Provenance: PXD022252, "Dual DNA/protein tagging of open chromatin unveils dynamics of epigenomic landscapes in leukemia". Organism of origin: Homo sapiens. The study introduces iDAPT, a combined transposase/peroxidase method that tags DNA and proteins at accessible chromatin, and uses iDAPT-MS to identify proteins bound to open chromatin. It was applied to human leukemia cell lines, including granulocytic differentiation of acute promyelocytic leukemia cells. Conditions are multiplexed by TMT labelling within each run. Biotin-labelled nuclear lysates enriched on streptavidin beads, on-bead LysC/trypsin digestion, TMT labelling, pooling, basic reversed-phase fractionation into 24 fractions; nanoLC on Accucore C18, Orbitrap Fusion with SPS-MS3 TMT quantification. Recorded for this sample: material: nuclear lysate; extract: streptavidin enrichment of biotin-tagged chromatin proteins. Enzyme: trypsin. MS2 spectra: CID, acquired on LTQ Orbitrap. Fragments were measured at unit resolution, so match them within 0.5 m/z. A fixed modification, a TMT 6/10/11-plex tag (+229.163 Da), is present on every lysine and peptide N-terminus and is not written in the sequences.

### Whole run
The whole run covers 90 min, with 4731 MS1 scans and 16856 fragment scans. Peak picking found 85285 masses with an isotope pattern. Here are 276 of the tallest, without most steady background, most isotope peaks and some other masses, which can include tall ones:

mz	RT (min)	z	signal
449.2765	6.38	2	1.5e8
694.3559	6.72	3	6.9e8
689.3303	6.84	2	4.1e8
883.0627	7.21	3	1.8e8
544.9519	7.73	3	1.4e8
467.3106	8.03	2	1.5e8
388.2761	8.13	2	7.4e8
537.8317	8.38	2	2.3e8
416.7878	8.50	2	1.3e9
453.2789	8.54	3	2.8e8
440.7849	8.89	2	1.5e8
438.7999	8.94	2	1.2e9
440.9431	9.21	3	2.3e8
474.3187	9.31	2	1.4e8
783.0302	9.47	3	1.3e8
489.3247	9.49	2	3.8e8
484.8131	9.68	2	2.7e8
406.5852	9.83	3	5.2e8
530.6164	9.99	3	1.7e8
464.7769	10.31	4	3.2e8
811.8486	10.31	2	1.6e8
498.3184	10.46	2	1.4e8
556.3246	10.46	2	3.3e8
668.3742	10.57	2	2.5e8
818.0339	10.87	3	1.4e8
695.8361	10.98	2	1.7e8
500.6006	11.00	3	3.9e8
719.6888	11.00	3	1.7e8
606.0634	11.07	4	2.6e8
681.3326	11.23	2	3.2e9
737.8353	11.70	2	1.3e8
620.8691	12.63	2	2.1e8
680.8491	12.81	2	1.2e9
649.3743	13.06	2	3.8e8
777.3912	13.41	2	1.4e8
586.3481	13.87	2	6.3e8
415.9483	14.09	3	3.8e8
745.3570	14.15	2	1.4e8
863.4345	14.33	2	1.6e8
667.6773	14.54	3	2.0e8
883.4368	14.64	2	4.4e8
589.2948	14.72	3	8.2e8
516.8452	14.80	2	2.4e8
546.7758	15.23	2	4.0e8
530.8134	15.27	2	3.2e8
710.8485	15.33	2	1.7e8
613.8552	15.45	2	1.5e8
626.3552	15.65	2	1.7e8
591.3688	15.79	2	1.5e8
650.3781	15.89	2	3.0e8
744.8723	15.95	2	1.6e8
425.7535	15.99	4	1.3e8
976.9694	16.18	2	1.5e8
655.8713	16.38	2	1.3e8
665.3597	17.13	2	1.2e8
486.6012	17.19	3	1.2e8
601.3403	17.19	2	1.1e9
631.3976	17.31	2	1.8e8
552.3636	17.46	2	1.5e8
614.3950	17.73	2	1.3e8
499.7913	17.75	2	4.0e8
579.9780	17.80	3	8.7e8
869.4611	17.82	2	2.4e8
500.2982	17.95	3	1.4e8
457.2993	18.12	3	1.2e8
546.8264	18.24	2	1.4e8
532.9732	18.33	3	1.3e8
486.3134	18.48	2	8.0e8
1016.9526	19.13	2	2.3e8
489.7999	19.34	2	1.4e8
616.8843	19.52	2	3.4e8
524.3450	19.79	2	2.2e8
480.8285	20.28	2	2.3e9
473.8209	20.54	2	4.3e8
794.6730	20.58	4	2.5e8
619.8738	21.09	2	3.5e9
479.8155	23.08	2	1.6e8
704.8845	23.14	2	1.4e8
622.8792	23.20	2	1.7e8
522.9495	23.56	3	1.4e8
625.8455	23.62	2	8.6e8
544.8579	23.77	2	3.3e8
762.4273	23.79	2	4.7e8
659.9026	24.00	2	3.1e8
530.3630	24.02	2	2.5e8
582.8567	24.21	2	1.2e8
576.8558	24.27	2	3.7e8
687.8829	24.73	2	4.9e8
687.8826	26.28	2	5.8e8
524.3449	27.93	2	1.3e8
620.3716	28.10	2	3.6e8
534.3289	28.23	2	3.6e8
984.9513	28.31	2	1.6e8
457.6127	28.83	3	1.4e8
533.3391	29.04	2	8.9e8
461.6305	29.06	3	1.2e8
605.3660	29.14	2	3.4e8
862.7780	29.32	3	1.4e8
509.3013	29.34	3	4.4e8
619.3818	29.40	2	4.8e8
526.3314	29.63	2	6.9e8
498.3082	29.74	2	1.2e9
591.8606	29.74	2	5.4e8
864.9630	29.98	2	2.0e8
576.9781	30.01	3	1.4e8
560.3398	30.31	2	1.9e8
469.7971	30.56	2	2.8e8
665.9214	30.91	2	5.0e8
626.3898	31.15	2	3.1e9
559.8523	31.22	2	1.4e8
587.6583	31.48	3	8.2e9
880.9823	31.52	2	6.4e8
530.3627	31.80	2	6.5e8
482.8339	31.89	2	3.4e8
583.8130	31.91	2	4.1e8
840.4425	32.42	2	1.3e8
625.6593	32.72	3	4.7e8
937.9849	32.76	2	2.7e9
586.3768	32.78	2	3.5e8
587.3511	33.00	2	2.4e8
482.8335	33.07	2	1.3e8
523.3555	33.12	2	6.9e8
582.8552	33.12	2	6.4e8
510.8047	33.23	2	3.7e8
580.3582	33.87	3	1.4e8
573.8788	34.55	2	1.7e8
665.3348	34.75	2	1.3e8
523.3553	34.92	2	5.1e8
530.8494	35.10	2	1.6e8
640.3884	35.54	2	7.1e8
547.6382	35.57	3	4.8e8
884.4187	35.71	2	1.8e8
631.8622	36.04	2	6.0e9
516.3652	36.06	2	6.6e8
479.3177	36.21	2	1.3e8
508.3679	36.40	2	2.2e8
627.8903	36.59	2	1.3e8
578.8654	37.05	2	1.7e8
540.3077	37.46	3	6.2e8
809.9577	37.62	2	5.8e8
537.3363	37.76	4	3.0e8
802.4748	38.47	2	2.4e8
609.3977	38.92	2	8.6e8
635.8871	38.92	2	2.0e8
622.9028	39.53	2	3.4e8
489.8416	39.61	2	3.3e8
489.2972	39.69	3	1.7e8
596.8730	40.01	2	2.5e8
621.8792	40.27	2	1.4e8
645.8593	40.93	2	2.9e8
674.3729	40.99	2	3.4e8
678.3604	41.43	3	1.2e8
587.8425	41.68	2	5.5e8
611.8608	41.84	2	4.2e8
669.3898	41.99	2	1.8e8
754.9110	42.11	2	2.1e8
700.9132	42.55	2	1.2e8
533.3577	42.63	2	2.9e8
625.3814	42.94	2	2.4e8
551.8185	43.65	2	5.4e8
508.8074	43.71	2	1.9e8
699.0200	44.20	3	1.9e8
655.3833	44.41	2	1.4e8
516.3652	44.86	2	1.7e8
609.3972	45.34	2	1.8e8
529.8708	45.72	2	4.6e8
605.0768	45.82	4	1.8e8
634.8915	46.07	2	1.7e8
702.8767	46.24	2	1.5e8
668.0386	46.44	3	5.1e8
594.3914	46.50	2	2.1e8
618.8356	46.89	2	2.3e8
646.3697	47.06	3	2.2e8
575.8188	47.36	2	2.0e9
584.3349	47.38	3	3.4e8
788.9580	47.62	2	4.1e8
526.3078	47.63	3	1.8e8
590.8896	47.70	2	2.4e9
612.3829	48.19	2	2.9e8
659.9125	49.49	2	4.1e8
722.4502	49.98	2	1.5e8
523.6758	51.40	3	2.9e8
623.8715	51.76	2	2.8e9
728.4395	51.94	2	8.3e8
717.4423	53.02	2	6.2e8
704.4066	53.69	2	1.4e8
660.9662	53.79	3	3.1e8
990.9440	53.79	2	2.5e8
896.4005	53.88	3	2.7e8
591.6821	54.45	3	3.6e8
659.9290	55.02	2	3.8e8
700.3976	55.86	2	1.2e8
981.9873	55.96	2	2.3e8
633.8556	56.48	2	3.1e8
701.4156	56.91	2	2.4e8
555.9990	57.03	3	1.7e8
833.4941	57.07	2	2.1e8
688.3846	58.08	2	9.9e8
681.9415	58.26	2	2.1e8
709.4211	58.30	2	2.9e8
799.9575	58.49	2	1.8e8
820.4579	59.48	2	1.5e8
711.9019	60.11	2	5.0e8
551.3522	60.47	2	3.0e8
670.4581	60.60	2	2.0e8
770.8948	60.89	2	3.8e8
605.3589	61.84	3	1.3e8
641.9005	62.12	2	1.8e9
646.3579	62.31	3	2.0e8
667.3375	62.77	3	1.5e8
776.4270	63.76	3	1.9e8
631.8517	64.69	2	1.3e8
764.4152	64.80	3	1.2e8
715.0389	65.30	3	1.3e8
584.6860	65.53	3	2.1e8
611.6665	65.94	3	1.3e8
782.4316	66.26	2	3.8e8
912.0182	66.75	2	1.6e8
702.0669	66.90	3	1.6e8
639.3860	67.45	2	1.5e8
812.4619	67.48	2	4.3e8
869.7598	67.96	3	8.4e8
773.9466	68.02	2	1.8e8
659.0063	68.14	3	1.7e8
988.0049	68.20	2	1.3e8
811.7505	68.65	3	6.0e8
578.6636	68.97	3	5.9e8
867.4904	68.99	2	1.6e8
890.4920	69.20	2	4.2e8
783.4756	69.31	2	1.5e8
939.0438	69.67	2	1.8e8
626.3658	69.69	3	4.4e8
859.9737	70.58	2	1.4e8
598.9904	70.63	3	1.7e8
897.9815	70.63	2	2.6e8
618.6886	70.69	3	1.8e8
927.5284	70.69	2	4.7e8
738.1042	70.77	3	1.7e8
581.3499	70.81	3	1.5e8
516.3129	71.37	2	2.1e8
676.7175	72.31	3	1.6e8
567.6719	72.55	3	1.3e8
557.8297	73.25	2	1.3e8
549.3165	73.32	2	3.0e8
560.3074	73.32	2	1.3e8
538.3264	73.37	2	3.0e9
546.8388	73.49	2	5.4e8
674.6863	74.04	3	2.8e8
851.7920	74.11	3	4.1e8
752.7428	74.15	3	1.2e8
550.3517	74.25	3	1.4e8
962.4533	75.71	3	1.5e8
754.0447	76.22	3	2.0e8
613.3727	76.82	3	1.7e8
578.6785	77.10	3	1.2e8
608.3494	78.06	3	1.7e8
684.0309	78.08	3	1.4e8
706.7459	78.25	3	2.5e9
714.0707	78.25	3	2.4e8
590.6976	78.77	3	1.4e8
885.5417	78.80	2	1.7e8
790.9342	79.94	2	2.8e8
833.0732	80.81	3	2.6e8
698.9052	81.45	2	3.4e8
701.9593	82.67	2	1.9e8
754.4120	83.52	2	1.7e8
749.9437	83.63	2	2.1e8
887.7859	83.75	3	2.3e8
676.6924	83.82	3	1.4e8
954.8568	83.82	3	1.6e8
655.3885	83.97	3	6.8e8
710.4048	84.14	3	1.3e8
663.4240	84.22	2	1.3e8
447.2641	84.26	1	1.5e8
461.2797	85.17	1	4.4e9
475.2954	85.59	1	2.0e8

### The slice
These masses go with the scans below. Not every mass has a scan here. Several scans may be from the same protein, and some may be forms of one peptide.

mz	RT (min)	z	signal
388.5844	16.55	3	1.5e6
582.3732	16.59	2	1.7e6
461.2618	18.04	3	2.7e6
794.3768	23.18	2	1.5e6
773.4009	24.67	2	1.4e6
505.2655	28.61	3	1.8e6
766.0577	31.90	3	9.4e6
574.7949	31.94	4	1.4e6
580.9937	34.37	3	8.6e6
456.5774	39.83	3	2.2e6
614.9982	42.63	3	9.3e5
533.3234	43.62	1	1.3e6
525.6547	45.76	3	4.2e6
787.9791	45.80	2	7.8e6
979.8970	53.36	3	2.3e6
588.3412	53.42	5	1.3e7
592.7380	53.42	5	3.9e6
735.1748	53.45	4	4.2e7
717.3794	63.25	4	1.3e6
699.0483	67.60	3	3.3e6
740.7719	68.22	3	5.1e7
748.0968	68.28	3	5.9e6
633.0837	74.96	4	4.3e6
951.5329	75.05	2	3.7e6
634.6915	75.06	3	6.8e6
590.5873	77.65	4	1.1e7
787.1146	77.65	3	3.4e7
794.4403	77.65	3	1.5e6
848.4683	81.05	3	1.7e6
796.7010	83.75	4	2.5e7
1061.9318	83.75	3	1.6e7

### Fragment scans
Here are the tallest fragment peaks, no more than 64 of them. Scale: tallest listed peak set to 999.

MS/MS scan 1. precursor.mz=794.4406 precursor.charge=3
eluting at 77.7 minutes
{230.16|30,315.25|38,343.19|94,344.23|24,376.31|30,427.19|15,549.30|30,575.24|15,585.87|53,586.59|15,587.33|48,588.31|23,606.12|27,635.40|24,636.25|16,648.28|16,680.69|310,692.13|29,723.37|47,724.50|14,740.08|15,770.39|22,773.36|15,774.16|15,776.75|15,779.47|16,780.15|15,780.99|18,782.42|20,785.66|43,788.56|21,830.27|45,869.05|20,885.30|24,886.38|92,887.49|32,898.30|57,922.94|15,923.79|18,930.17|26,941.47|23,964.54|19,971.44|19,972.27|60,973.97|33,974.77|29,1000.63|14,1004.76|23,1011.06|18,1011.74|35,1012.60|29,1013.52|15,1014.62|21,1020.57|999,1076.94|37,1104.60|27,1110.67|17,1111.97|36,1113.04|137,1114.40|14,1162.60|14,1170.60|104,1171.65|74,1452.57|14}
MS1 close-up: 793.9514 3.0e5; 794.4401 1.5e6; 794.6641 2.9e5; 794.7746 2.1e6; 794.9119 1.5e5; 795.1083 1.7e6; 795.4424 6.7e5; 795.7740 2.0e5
Ions assigned: a1 315.25, b1 343.19, y1 376.31, y8++ 585.87, y3 587.33, y3 iso1 588.31, y9++ 635.40, y10++ 692.13, b5 723.37, b5 iso1 724.50, prec-H2O+++ 788.56, b6 886.38, b6 iso1 887.49, y8 1170.60, y8 iso1 1171.65
Candidates, best first:
* LPPGEYILVPSTFEPNK plus a sodium ion in place of a proton (+21.982 Da), site not determined (0.90)
Source protein: Calpain-2 catalytic subunit (CAPN2, P17655)

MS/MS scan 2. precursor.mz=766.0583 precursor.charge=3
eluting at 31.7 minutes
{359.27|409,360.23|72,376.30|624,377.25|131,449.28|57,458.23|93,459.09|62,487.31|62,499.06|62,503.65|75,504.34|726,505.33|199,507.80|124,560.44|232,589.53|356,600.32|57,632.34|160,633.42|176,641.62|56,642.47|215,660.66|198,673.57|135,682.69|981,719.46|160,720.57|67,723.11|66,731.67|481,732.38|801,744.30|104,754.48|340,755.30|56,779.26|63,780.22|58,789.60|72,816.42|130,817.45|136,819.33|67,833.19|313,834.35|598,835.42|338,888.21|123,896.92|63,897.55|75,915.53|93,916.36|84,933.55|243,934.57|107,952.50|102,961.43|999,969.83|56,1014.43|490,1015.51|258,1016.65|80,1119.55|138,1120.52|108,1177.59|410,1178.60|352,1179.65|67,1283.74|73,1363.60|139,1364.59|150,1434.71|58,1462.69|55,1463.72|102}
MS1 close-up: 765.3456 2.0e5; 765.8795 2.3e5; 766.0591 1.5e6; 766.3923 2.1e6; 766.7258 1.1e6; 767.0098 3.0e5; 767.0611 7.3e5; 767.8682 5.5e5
Ions assigned: b1 359.27, y1 376.30, y1 iso1 377.25, b9-H2O++ 449.28, b9++ 458.23, y2-NH3 487.31, y2 504.34, y2 iso1 505.33, b10++ 507.80, y7++ 560.44, b11++ 589.53, b4 600.32, y3 632.34, b12-H2O++ 673.57, b12++ 682.69, y4 719.46, y4 iso1 720.57, b13-H2O++ 723.11, b13++ 731.67, b6 744.30, b14++ 789.60, y5-H2O 816.42, y5-NH3 817.45, b15++ 833.19, y5 834.35, y5 iso1 835.42, b16-H2O++ 888.21, b16++ 896.92, b9 or y6-H2O 915.53, y6 933.55, y6 iso1 934.57, b17++ 961.43, y17++ 969.83, b10 1014.43, b10 iso1 1015.51, y7 1119.55, y7 iso1 1120.52, b11 1177.59, b11 iso1 1178.60, b12 1363.60, b13 1462.69
Candidates, best first:
* EPGSGSGGGVYWVDSQQK (0.99)
Source protein: Exosome complex component RRP40 (EXOSC3, Q9NQT5)

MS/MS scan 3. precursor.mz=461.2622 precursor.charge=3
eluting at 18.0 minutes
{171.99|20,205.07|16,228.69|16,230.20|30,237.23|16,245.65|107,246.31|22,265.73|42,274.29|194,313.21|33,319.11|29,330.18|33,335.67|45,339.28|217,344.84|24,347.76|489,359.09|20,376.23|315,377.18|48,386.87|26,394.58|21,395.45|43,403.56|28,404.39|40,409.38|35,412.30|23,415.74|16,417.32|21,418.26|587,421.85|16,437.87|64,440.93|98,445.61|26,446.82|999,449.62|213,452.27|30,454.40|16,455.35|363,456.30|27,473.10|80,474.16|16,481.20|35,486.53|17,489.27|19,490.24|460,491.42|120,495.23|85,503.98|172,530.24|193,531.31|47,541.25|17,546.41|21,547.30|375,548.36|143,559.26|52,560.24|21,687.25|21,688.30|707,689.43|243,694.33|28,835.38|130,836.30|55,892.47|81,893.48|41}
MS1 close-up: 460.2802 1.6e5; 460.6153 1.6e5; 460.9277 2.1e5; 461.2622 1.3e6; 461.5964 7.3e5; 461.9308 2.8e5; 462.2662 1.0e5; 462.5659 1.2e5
Ions assigned: y2++ 245.65, y3++ 274.29, b4-H2O++ 335.67, y4++ 347.76, y1 376.23, y1 iso1 377.18, y5++ 412.30, b5++ 418.26, b6++ 446.82, prec-H2O+++ 455.35, y2 490.24, y2 iso1 491.42, b7-H2O++ or b7-NH3++ 495.23, b7++ 503.98, y3-NH3 530.24, y3 547.30, y3 iso1 548.36, b3 559.26, b3 iso1 560.24, b4 688.30, b4 iso1 689.43, y4 694.33, b5 835.38, b5 iso1 836.30, b6 892.47, b6 iso1 893.48
Candidates, best first:
* EVTEFGNK (0.99)
Source protein: Prostaglandin E synthase 2 (PTGES2, Q9H7Z7)

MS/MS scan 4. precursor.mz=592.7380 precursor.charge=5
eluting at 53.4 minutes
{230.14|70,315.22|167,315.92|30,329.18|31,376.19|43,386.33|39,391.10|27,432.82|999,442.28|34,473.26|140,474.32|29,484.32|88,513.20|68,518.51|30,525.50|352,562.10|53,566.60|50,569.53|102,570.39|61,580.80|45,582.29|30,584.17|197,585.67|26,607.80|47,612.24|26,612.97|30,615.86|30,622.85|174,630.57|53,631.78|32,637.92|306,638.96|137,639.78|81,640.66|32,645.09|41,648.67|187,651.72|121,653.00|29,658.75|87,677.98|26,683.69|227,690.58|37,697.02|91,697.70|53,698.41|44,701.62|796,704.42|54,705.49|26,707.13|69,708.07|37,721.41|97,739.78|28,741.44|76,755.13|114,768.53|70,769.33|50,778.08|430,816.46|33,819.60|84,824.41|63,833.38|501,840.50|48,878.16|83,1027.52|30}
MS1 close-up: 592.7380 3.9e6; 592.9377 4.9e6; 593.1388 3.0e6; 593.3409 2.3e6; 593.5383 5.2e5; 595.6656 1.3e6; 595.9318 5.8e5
Ions assigned: none made
Candidates, best first: no confident match

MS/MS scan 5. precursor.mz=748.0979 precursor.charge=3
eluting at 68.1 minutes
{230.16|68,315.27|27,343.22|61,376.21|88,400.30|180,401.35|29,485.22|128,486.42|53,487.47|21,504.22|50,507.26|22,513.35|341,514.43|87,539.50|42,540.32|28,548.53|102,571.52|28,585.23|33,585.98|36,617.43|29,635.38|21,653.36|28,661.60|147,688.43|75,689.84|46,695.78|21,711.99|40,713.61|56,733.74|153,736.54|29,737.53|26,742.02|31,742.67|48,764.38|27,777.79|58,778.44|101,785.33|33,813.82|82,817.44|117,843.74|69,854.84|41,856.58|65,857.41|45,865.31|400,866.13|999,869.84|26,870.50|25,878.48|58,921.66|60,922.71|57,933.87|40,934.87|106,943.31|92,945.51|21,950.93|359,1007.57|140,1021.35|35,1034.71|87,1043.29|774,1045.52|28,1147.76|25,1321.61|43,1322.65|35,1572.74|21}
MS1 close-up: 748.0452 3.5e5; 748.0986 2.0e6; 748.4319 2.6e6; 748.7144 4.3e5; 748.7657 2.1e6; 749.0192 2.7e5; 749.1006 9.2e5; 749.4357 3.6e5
Ions assigned: none made
Candidates, best first: none found

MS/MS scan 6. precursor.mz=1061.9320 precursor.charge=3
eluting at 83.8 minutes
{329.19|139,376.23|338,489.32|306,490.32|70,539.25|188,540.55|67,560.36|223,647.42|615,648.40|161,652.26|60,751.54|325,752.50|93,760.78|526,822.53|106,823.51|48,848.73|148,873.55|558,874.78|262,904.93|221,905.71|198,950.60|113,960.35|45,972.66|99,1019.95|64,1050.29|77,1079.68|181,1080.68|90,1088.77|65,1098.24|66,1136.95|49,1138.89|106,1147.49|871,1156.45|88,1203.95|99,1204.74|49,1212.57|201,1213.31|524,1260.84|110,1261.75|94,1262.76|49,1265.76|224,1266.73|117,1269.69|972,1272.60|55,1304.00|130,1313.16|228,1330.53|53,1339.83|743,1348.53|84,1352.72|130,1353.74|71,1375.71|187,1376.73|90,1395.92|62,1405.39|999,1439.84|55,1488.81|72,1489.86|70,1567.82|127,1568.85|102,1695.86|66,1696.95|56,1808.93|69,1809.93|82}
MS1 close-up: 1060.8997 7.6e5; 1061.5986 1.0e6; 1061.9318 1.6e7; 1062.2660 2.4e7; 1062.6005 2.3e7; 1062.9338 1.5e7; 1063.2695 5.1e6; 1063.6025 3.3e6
Ions assigned: b1 329.19, y1 376.23, y2 489.32, y2 iso1 490.32, b3 539.25, y3 560.36, y4 647.42, y4 iso1 648.40, b5 751.54, b5 iso1 752.50, b6 822.53, b6 iso1 823.51, b14++ 848.73, y6 873.55, b15++ 904.93, b7 950.60, y16++ 960.35, y7 972.66, b8 1079.68, b8 iso1 1080.68, b20++ 1156.45, b21++ 1212.57, y10 1261.75, y10 iso1 1262.76, b10 1265.76, b22++ 1269.69, b23++ 1313.16, b24++ 1348.53, b11 1352.72, b11 iso1 1353.74, y11 1375.71, y11 iso1 1376.73, b25-H2O++ 1395.92, b12 1439.84, y12 1488.81, y12 iso1 1489.86, b13 1567.82, b13 iso1 1568.85, b14 1695.86, b14 iso1 1696.95, b15 1808.93, b15 iso1 1809.93
Candidates, best first:
* VPILVAQEGESSQQLNDSSVIISALK (0.99)
Source protein: Prostaglandin E synthase 2 (PTGES2, Q9H7Z7)

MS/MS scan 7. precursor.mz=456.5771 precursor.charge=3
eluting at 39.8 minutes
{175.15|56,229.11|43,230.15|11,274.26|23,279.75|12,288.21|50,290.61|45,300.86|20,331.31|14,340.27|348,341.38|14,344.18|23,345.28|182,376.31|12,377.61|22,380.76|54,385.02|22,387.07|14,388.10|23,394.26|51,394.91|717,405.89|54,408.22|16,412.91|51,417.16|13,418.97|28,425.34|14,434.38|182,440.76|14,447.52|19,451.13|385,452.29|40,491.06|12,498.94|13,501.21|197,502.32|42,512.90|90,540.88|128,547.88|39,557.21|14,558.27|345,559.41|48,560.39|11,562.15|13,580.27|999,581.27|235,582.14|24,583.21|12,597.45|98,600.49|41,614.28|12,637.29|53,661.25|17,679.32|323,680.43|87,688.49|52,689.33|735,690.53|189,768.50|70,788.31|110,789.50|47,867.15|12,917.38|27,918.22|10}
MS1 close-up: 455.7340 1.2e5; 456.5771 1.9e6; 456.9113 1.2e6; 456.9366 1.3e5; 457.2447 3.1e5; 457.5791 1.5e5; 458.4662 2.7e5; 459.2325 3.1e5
Ions assigned: y1 175.15, y2 288.21, y4++ 290.61, y5++ 340.27, b5++ or b1 345.28, b6++ 394.91, y6++ 405.89, y7++ 434.38, b3 501.21, b3 iso1 502.32, b8++ 540.88, b4 558.27, b4 iso1 559.41, y4 580.27, y4 iso1 581.27, b9++ 597.45, y5 679.32, y5 iso1 680.43, b5 689.33, b5 iso1 690.53, b6 788.31, b6 iso1 789.50, b7 917.38, b7 iso1 918.22
Candidates, best first:
* DGVGMVEYLR (0.99)
Source protein: Serine/arginine-rich splicing factor 9 (SRSF9, Q13242)

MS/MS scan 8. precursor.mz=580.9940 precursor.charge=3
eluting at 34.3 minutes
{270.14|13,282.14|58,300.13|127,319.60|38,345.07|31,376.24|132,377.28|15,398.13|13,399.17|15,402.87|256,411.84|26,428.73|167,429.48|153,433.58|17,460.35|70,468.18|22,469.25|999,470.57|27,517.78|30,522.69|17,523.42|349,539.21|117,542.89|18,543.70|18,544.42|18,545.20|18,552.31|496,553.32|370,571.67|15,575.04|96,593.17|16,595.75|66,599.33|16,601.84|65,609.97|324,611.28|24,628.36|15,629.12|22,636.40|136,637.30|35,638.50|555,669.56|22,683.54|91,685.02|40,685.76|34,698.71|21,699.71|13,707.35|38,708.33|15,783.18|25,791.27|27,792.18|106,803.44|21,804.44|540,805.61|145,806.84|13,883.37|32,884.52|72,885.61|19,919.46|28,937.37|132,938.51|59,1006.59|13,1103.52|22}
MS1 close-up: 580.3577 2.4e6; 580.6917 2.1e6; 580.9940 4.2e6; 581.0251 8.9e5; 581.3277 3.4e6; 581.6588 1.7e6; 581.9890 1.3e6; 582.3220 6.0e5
Ions assigned: b4++ 319.60, b1 345.07, y1 376.24, y1 iso1 377.28, y5++ or b6-H2O++ 402.87, b6++ 411.84, b7++ 469.25, b8++ 517.78, y2 523.42, b3 539.21, y8++ 552.31, prec-H2O+++ 575.04, y9++ 601.84, b10++ 609.97, y3 636.40, y3 iso1 637.30, b4 638.50, b11++ 683.54, y5 804.44, y5 iso1 805.61, b7 937.37, b7 iso1 938.51, y7 1006.59, y8 1103.52
Candidates, best first:
* N[Deamidated]GHVPSDPALFK (0.98)
Source protein: Transcription initiation factor TFIID subunit 2 (TAF2, Q6P1X5)

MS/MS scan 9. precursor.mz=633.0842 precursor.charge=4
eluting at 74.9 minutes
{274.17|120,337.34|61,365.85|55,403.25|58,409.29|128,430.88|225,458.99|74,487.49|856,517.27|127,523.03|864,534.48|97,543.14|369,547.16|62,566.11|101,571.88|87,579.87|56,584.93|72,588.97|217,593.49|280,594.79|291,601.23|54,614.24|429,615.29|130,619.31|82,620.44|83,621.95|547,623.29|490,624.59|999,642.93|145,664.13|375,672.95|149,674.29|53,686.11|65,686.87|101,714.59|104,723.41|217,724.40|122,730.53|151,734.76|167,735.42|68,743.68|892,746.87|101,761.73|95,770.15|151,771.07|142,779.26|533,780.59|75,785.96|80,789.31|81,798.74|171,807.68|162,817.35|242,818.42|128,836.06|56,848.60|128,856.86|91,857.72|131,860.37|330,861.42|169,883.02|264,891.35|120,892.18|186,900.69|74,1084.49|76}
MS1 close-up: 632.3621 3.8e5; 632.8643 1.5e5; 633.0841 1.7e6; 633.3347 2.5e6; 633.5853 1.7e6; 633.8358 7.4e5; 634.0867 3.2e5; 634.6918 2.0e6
Ions assigned: y2 274.17, y6++ 365.85, y3 403.25, y7++ 409.29, y8++ 458.99, y4 517.27, b3-H2O or y10++ 543.14, y11++ 593.49, b10++ 623.29, y12++ 642.93, b11-H2O++ 664.13, b11++ 672.95, b4 674.29, b12++ 723.41, y6 730.53, y14++ 743.68, y15++ 779.26, b5 789.31, b14++ 807.68, y7 817.35, y7 iso1 818.42, b15++ 856.86, b6 860.37, b6 iso1 861.42, b16++ 900.69, y10 1084.49
Candidates, best first:
* AEMIDALANSVTPAVSVNNEVR (0.99)
Source protein: Transcription initiation factor TFIID subunit 2 (TAF2, Q6P1X5)

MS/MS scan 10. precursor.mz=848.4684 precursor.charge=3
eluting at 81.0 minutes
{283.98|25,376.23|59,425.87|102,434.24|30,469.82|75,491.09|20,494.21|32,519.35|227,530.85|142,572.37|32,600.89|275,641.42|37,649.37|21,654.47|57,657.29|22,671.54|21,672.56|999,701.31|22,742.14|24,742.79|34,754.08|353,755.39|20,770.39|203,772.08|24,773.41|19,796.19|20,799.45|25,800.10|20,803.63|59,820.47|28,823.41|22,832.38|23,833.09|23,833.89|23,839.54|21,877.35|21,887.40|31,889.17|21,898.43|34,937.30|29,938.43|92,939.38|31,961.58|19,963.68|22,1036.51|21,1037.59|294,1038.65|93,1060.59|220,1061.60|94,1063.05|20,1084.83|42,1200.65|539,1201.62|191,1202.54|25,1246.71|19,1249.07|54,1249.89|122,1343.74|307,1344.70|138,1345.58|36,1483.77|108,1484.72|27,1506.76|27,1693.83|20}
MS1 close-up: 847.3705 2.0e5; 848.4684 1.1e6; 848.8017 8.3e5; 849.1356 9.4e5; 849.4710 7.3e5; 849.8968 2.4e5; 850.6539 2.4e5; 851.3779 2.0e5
Ions assigned: y1 376.23, y5++ 425.87, b9++ 519.35, y7++ 530.85, b10++ 600.89, b5 641.42, b11++ 649.37, y3 654.47, y9++ 672.56, y10++ 754.08, b6 770.39, y11++ 803.63, y5-H2O 832.38, b8 938.43, b8 iso1 939.38, y6 963.68, b9 1037.59, b9 iso1 1038.65, y7 1060.59, y7 iso1 1061.60, b10 1200.65, b10 iso1 1201.62, y8 1246.71, y9 1343.74, y9 iso1 1344.70, b12 1483.77, b12 iso1 1484.72, y10 1506.76, b14 1693.83
Candidates, best first:
* SPVGAEPAVYPWPLPVYDK (0.99)
Source protein: Histone-lysine N-methyltransferase, H3 lysine-79 specific (DOT1L, Q8TEK3)

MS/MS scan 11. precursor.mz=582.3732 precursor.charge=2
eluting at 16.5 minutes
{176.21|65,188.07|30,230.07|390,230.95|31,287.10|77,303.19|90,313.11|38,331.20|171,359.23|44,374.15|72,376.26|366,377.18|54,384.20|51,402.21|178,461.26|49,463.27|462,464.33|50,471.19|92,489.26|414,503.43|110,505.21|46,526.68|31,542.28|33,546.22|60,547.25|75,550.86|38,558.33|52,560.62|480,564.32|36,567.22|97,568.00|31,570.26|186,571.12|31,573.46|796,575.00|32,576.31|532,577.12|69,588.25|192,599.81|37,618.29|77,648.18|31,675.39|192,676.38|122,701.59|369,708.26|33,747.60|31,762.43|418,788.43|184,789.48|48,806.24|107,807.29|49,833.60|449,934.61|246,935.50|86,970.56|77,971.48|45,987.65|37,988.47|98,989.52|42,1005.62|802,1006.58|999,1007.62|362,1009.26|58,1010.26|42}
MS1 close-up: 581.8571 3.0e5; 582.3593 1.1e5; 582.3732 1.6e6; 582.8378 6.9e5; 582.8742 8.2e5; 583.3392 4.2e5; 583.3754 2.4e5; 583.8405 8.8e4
Ions assigned: a1 303.19, b1 331.20, y1-NH3 359.23, a2 374.15, y1 376.26, y1 iso1 377.18, b2-H2O 384.20, b2 402.21, a3 461.26, y2 463.27, y2 iso1 464.33, b3-H2O 471.19, b3 489.26, y3-H2O 558.33, b4-H2O 570.26, b4-H2O iso1 571.12, prec-H2O++ 573.46, y3 576.31, y3 iso1 577.12, b4 588.25, y4 675.39, y5 762.43, b6 788.43, b6 iso1 789.48, y6 833.60
Candidates, best first:
* TASVLSK (0.99)
Source protein: Ribosomal L1 domain-containing protein 1 (RSL1D1, O76021)

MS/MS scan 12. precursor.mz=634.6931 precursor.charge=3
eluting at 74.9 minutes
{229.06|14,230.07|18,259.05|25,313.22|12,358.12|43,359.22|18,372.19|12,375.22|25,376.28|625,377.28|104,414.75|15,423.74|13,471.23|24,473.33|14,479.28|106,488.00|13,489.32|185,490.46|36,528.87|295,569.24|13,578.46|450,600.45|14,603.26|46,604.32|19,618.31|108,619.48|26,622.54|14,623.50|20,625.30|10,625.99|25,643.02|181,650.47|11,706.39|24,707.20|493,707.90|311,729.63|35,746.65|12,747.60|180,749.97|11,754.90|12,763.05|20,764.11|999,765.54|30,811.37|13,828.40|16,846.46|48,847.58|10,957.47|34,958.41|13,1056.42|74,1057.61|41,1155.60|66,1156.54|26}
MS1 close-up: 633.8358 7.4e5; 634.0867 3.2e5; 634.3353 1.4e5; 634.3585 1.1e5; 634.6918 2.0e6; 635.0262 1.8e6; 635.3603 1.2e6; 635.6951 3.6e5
Ions assigned: y1 376.28, b6++ 479.28, y2 489.32, y2 iso1 490.46, b7++ or y7-H2O++ 528.87, b8++ 578.46, b3 603.26, b3 iso1 604.32, y3 618.31, y3 iso1 619.48, b9++ 643.02, b10++ 707.20, y4 747.60, b11++ 764.11, y5 846.46, y5 iso1 847.58, b6 957.47, b6 iso1 958.41, b7 1056.42, b8 1155.60, b8 iso1 1156.54
Candidates, best first:
* FPEPQEVVEELK (0.99)
Source protein: Selenoprotein H (SELENOH, Q8IZQ5)

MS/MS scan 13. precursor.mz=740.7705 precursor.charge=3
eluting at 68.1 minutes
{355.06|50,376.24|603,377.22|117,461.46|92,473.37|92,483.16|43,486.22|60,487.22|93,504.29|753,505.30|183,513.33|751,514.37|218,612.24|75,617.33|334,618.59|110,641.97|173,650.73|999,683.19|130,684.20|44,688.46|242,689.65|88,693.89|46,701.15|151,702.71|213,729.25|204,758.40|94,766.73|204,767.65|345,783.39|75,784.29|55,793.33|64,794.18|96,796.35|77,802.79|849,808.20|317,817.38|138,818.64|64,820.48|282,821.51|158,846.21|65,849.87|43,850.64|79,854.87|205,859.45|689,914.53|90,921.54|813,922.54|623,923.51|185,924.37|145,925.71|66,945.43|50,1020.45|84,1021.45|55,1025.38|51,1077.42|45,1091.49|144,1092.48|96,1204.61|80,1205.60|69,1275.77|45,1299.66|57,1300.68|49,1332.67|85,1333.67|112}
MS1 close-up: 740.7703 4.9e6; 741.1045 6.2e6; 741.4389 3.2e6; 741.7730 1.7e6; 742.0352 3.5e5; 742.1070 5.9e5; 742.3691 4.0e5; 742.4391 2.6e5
Ions assigned: y1 376.24, y1 iso1 377.22, b7++ 461.46, y6++ 473.37, y2-H2O 486.22, y2-NH3 487.22, y2 504.29, y2 iso1 505.30, b3 513.33, b3 iso1 514.37, y3 617.33, y9++ 650.73, y4 688.46, y4 iso1 689.65, y10++ 701.15, b11++ 702.71, b12++ 766.73, b13-H2O++ 793.33, b13++ 802.79, y5 817.38, b6 820.48, b6 iso1 821.51, b14-H2O++ 849.87, y13++ 854.87, b14++ 859.45, b7 921.54, y6 945.43, b10 1275.77, y9 1299.66, y9 iso1 1300.68
Candidates, best first:
* LGLPPLTPEQQEALQK (0.99)
Source protein: Poly(U)-binding-splicing factor PUF60 (PUF60, Q9UHX1)

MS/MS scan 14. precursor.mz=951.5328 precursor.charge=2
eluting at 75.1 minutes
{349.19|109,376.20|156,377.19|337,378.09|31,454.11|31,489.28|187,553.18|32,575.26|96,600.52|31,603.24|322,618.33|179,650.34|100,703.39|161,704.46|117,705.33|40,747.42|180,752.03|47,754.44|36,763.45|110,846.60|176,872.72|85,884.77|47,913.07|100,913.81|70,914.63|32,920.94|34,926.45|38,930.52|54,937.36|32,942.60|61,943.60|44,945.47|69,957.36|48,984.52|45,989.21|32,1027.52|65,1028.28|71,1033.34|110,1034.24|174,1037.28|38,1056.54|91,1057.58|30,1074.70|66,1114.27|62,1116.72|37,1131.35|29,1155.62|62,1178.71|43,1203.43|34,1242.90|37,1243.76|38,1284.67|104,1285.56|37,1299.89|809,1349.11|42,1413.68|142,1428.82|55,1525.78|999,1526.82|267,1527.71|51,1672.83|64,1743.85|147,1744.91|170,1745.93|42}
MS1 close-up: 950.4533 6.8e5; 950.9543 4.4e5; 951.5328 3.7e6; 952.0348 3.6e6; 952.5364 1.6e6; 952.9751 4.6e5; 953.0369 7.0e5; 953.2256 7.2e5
Same neutral mass as scan 12, at another charge and at about the same time. The peaks in common include that scan's b6, b7, b8, y1, y2, y3, y4 and y5.
Ions assigned: a1 349.19, y1 376.20, b1 377.19, b1 iso1 378.09, y2 489.28, a3 575.26, b3 603.24, y3 618.33, y9++ 650.34, y4 747.42, y11-H2O++ 754.44, y11++ 763.45, y5 846.60, prec-H2O++ 942.60, y6 945.47, b6 957.36, b7 1056.54, y7 1074.70, b8 1155.62, b9 1284.67, b9 iso1 1285.56, y9 1299.89, b10 1413.68, y10 1428.82, y11 1525.78
Candidates, best first:
* FPEPQEVVEELK (0.99)
Source protein: Selenoprotein H (SELENOH, Q8IZQ5)

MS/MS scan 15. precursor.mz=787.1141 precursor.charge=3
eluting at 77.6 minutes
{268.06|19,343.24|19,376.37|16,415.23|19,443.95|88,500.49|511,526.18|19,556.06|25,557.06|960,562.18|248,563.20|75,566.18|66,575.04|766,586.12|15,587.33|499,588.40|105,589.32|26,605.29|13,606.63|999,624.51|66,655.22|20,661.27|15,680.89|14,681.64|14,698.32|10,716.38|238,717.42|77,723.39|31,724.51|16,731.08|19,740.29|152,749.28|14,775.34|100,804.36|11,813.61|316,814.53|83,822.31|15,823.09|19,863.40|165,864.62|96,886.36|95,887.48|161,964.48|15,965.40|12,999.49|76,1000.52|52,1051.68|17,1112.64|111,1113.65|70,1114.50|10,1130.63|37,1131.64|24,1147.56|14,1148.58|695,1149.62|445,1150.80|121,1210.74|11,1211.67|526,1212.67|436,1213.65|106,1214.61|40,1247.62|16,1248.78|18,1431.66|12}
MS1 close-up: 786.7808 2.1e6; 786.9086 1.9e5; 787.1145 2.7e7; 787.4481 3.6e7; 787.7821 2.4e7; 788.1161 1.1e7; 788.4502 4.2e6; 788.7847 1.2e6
Against scan 1, this peptide measures about 21.98 Da lighter. Shared peaks include scan 1's b1, b5, b6 and y3. Moved by the same mass, divided by the ion's charge: scan 1's y8 to 1148.58, y8++ to 575.04, y9++ to 624.51.
Ions assigned: b1 343.24, b6++ 443.95, b7++ 500.49, b8++ 557.06, y8++ 575.04, y3 587.33, y3 iso1 588.40, b9++ 606.63, y9++ 624.51, y4 716.38, y4 iso1 717.42, b5 723.39, b5 iso1 724.51, b12-H2O++ or b12-NH3++ 740.29, b13-H2O++ 813.61, y5 863.40, b6 886.36, b14++ 887.48, b7 999.49, b7 iso1 1000.52, b8 1112.64, b8 iso1 1113.65, y8-H2O 1130.63, y8-H2O iso1 1131.64, y8 1148.58, y8 iso1 1149.62, b9 1211.67, b9 iso1 1212.67, y9 1247.62
Candidates, best first:
* LPPGEYILVPSTFEPNK (0.99)
Source protein: Calpain-2 catalytic subunit (CAPN2, P17655)

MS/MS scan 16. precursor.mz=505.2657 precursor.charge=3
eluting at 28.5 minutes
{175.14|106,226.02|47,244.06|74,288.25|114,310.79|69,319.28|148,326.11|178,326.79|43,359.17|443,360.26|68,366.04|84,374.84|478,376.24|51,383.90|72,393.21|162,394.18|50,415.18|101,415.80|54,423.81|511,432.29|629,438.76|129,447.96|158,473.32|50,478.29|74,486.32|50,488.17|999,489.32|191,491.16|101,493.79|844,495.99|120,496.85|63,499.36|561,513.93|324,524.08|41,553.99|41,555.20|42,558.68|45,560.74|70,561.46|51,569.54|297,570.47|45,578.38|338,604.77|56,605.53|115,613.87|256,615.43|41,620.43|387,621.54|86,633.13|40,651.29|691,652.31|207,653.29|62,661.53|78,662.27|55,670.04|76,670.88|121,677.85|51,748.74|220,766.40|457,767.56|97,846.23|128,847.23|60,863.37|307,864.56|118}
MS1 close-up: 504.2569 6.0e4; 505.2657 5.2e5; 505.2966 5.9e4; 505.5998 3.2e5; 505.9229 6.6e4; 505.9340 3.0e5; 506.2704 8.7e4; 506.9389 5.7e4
Ions assigned: y1 175.14, y2 288.25, y5++ 326.11, y3 359.17, y3 iso1 360.26, b4++ or y6-H2O++ 374.84, y6++ 383.90, b1 393.21, b1 iso1 394.18, b5++ 432.29, y7-H2O++ 438.76, y7++ 447.96, a2 478.29, y4 488.17, y4 iso1 489.32, prec-H2O+++ 499.36, b6++ 513.93, y9++ 561.46, b7++ 578.38, b8++ 613.87, b3 620.43, b3 iso1 621.54, y5 651.29, y5 iso1 652.31, y6 766.40, y6 iso1 767.56, b5 863.37, b5 iso1 864.56
Candidates, best first:
* YLNQDYEALR (0.99)
Source protein: Calpain-2 catalytic subunit (CAPN2, P17655)

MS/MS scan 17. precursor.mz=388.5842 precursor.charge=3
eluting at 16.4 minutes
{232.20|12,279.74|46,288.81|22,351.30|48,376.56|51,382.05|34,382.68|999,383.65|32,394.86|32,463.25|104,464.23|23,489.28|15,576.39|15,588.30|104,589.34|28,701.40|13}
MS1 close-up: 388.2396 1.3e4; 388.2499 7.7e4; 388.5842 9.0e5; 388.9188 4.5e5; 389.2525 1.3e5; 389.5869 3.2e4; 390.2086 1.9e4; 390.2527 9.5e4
Same neutral mass as scan 11, at another charge and at about the same time. The peaks in common include that scan's b3, b4, y2 and y3.
Ions assigned: y3++ 288.81, b5++ 351.30, prec-H2O+++ 382.68, b6++ 394.86, y2 463.25, y2 iso1 464.23, b3 489.28, y3 576.39, b4 588.30, b4 iso1 589.34, b5 701.40
Candidates, best first:
* TASVLSK (0.95)
Source protein: Ribosomal L1 domain-containing protein 1 (RSL1D1, O76021)

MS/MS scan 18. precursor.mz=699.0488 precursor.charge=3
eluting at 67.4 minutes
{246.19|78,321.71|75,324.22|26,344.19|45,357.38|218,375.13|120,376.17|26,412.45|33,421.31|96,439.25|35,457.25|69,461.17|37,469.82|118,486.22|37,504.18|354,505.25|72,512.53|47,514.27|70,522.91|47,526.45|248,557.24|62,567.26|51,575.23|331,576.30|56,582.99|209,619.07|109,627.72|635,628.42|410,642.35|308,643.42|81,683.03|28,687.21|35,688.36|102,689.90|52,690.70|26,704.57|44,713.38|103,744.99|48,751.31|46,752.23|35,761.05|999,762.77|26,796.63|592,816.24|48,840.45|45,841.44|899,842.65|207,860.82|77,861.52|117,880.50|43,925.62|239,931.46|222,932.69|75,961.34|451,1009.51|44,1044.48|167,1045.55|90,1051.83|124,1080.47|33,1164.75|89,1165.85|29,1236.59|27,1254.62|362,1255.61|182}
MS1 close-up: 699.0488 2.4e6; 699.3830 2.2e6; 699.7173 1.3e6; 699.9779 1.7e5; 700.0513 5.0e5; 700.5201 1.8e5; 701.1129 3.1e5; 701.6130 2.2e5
Ions assigned: y2 246.19, b1 344.19, b5++ 357.38, y3 375.13, y3 iso1 376.17, b6++ 421.31, b2-H2O 439.25, b2 457.25, b7++ 469.82, y4 504.18, y4 iso1 505.25, b3 514.27, y9++ 522.91, b8++ 526.45, y5-H2O 557.24, y5 575.23, y5 iso1 576.30, b9++ 582.99, y11++ 627.72, b4 642.35, b4 iso1 643.42, y6 688.36, b11++ 704.57, b5 713.38, b12++ 761.05, b13++ 796.63, y7 816.24, b6 841.44, b15++ 925.62, y8 931.46, b16++ 961.34, y9 1044.48, y9 iso1 1045.55, b9 1164.75, b9 iso1 1165.85, y11-H2O 1236.59, y11 1254.62, y11 iso1 1255.61
Candidates, best first:
* NIGQAQPIIDQLAEEAR (0.99)
Source protein: Poly(U)-binding-splicing factor PUF60 (PUF60, Q9UHX1)

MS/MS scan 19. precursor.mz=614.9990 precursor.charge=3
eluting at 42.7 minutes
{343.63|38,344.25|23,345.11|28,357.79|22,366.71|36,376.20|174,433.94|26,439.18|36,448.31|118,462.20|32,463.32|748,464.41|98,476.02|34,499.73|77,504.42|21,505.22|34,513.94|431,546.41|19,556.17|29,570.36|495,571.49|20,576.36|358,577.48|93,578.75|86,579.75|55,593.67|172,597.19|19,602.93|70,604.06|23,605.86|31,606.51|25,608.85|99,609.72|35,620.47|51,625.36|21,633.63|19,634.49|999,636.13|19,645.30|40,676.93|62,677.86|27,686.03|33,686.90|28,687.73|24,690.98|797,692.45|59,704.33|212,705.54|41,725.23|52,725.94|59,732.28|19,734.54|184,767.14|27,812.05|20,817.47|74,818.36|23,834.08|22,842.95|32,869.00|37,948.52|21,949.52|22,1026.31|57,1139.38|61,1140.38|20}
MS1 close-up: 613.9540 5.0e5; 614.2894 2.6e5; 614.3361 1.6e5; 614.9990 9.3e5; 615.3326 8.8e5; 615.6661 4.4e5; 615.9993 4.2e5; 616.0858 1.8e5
Ions assigned: b1 345.11, y1 376.20, b5++ 448.31, y2 463.32, y2 iso1 464.41, b6++ 513.94, y7++ 556.17, b7++ 570.36, y3 576.36, y3 iso1 577.48, prec-H2O+++ 608.85, b8++ 634.49, b3 645.30, b9++ 690.98, y4 704.33, b4 732.28, b10++ 734.54, y5 817.47, y5 iso1 818.36, y6 948.52, b6 1026.31, b7 1139.38, b7 iso1 1140.38
Candidates, best first:
* DYHSYMLQISK (0.99)
Source protein: STAGA complex 65 subunit gamma (SUPT7L, O94864)

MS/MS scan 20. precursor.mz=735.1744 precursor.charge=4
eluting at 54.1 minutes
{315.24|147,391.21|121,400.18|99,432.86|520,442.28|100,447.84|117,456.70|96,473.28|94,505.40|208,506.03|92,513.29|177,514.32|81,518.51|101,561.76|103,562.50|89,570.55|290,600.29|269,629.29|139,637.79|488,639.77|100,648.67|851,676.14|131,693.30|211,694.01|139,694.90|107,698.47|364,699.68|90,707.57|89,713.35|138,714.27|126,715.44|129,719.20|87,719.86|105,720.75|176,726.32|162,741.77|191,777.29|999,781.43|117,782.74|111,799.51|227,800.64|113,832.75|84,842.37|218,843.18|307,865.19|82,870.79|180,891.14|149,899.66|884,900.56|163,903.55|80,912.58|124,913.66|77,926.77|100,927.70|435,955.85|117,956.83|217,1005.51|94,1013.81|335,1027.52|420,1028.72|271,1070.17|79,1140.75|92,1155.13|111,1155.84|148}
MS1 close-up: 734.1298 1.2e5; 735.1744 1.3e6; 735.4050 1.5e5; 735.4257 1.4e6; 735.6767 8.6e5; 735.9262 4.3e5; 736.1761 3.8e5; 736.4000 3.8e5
Ions assigned: b2 442.28, y2 473.28, b3 513.29, b3 iso1 514.32, b4 570.55, y12+++ or y6++ 600.29, y3 629.29, y13+++ 637.79, y7++ 648.67, b5 698.47, y10++ 777.29, b6-H2O 781.43, b6 799.51, b6 iso1 800.64, y11++ 842.37, b15++ or y20+++ 870.79, y12++ 899.66, b7 912.58, b7 iso1 913.66, y14++ 1013.81, b8 1027.52, b8 iso1 1028.72, y15++ 1070.17, b9 1140.75, b18++ 1155.13
Candidates, best first:
* VLAGQTLDINMAGEPKPDRPK (0.99)
Source protein: RNA-binding protein Raly (RALY, Q9UKM9)

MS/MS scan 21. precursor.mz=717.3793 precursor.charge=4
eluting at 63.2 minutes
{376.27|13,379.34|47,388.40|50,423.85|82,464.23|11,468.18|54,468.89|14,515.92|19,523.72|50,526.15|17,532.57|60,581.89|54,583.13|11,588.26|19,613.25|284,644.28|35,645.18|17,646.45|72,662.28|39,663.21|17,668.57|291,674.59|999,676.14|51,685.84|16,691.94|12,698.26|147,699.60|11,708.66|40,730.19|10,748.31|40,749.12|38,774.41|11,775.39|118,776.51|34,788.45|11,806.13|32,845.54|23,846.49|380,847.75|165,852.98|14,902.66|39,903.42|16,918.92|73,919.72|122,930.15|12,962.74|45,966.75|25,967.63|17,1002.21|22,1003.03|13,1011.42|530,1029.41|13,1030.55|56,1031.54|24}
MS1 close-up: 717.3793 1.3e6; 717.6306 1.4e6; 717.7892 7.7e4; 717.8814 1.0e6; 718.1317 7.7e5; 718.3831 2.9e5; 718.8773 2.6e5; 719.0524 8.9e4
Ions assigned: b6++ 423.85, y8++ 581.89, y14+++ 613.25, b4-H2O 644.28, b4-H2O iso1 645.18, y9++ 646.45, b4 662.28, b4 iso1 663.21, y16-H2O+++ 668.57, y16+++ 674.59, y17+++ 698.26, y11++ 748.31, b5 775.39, b5 iso1 776.51, y12++ 806.13, b6 846.49, b15++ 902.66, y14++ 918.92, y15++ 962.74, y16++ 1011.42, b8 1030.55, b8 iso1 1031.54
Candidates, best first:
* YAPTIAPSPEDGFEVQPLHPDK (0.99)
Source protein: Sodium- and chloride-dependent glycine transporter 1 (SLC6A9, P48067)

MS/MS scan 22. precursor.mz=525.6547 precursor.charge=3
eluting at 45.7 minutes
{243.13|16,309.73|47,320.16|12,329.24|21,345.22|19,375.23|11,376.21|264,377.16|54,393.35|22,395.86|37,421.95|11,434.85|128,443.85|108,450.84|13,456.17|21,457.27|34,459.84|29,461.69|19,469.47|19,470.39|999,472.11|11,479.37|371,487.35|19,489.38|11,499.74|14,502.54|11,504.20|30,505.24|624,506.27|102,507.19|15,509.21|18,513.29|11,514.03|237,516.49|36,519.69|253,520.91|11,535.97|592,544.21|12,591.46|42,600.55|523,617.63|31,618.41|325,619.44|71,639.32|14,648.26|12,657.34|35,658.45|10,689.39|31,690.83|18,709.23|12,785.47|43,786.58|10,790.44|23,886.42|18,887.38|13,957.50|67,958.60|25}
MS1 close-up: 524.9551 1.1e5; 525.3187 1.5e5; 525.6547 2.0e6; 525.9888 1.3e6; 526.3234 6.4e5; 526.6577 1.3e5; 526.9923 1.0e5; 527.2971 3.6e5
Ions assigned: y3++ 309.73, b1 329.24, y1 376.21, y1 iso1 377.16, b5++ 393.35, y5++ 395.86, b6-H2O++ 434.85, b6++ 443.85, b2 457.27, y6++ 459.84, b7-H2O++ 470.39, b7++ 479.37, y2 505.24, y2 iso1 506.27, y7++ 516.49, prec-H2O+++ 519.69, b8++ 535.97, b9-H2O++ 591.46, b9++ 600.55, y3 618.41, y3 iso1 619.44, b4 657.34, b4 iso1 658.45, y4 689.39, b5 785.47, b5 iso1 786.58, y5 790.44, b7 957.50, b7 iso1 958.60
Candidates, best first:
* VQSLQTALEK (0.99)
Source protein: Homeobox protein cut-like 1 (CUX1, P39880)

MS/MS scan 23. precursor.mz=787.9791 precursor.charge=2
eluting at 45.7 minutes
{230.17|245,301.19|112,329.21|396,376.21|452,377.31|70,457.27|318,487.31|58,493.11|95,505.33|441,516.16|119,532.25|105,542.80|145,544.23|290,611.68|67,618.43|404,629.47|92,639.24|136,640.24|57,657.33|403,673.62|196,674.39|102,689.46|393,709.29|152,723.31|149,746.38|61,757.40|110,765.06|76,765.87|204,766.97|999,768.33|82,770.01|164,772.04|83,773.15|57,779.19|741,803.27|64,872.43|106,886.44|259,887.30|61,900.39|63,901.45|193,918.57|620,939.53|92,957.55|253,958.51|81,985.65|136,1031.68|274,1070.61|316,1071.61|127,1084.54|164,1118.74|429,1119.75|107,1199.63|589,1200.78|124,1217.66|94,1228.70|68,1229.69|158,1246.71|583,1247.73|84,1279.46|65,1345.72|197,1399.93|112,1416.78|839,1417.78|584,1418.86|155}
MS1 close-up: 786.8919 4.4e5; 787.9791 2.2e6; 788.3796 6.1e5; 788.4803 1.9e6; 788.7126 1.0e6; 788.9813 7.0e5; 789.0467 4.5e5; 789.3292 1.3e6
The same neutral mass as scan 22, at another charge and at about the same time. Recurring here: scan 22's b1, b2, b4, b7, y1, y2, y3 and y4.
Ions assigned: a1 301.19, b1 329.21, y1 376.21, y1 iso1 377.31, b2 457.27, y2-H2O 487.31, y2 505.33, b3 544.23, y3 618.43, a4 629.47, b4 657.33, y4 689.46, prec-H2O++ 779.19, b6 886.44, b6 iso1 887.30, y6-H2O 900.39, y6-NH3 901.45, y6 918.57, b7-H2O 939.53, b7 957.55, b7 iso1 958.51, y7 1031.68, b8 1070.61, b8 iso1 1071.61, y8 1118.74, y8 iso1 1119.75, b9 1199.63, b9 iso1 1200.78, y9-H2O 1228.70, y9-NH3 1229.69, y9 1246.71, y9 iso1 1247.73
Candidates, best first:
* VQSLQTALEK (0.99)
Source protein: Homeobox protein cut-like 1 (CUX1, P39880)

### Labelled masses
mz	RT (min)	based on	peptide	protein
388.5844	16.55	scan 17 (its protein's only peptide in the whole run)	TASVLSK	RSL1D1 (rests on one peptide)
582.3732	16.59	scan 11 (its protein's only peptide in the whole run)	TASVLSK	RSL1D1 (rests on one peptide)
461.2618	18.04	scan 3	EVTEFGNK	PTGES2
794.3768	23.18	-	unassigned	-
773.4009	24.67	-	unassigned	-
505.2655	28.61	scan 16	YLNQDYEALR	CAPN2
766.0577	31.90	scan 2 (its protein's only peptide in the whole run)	EPGSGSGGGVYWVDSQQK	EXOSC3 (rests on one peptide)
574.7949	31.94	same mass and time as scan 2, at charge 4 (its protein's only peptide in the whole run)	EPGSGSGGGVYWVDSQQK	EXOSC3 (rests on one peptide)
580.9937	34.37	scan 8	N[Deamidated]GHVPSDPALFK	TAF2
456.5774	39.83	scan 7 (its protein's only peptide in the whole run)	DGVGMVEYLR	SRSF9 (rests on one peptide)
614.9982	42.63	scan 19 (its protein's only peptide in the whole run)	DYHSYMLQISK	SUPT7L (rests on one peptide)
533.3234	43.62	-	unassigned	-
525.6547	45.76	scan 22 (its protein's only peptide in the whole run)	VQSLQTALEK	CUX1 (rests on one peptide)
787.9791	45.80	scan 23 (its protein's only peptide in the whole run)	VQSLQTALEK	CUX1 (rests on one peptide)
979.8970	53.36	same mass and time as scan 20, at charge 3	VLAGQTLDINMAGEPKPDRPK	RALY
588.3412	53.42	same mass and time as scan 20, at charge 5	VLAGQTLDINMAGEPKPDRPK	RALY
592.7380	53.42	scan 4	unassigned	-
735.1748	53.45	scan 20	VLAGQTLDINMAGEPKPDRPK	RALY
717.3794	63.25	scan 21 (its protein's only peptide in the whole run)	YAPTIAPSPEDGFEVQPLHPDK	SLC6A9 (rests on one peptide)
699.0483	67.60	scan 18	NIGQAQPIIDQLAEEAR	PUF60
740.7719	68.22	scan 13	LGLPPLTPEQQEALQK	PUF60
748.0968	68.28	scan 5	unassigned	-
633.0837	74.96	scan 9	AEMIDALANSVTPAVSVNNEVR	TAF2
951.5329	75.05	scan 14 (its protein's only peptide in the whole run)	FPEPQEVVEELK	SELENOH (rests on one peptide)
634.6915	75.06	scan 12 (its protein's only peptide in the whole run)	FPEPQEVVEELK	SELENOH (rests on one peptide)
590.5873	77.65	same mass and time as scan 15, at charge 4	LPPGEYILVPSTFEPNK	CAPN2
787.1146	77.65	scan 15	LPPGEYILVPSTFEPNK	CAPN2
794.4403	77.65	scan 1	LPPGEYILVPSTFEPNK, carrying a sodium ion in place of a proton (+21.982 Da) at an undetermined site	CAPN2
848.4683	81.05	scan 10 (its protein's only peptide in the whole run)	SPVGAEPAVYPWPLPVYDK	DOT1L (rests on one peptide)
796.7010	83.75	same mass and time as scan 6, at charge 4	VPILVAQEGESSQQLNDSSVIISALK	PTGES2
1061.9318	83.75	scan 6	VPILVAQEGESSQQLNDSSVIISALK	PTGES2

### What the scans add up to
- Scans 1, 15 and 16: 2 peptides of Calpain-2 catalytic subunit (CAPN2, P17655). These scans cover residues 27-36 and 477-493 of its 700 residues.
- Scans 3 and 6: 2 peptides of Prostaglandin E synthase 2 (PTGES2, Q9H7Z7). These scans cover residues 148-173 and 201-208 of its 377 residues.
- Scans 8 and 9: 2 peptides of Transcription initiation factor TFIID subunit 2 (TAF2, Q6P1X5). These scans cover residues 796-817 and 864-875 of its 1199 residues.
- Scans 13 and 18: 2 peptides of Poly(U)-binding-splicing factor PUF60 (PUF60, Q9UHX1). These scans cover residues 54-69 and 207-223 of its 559 residues.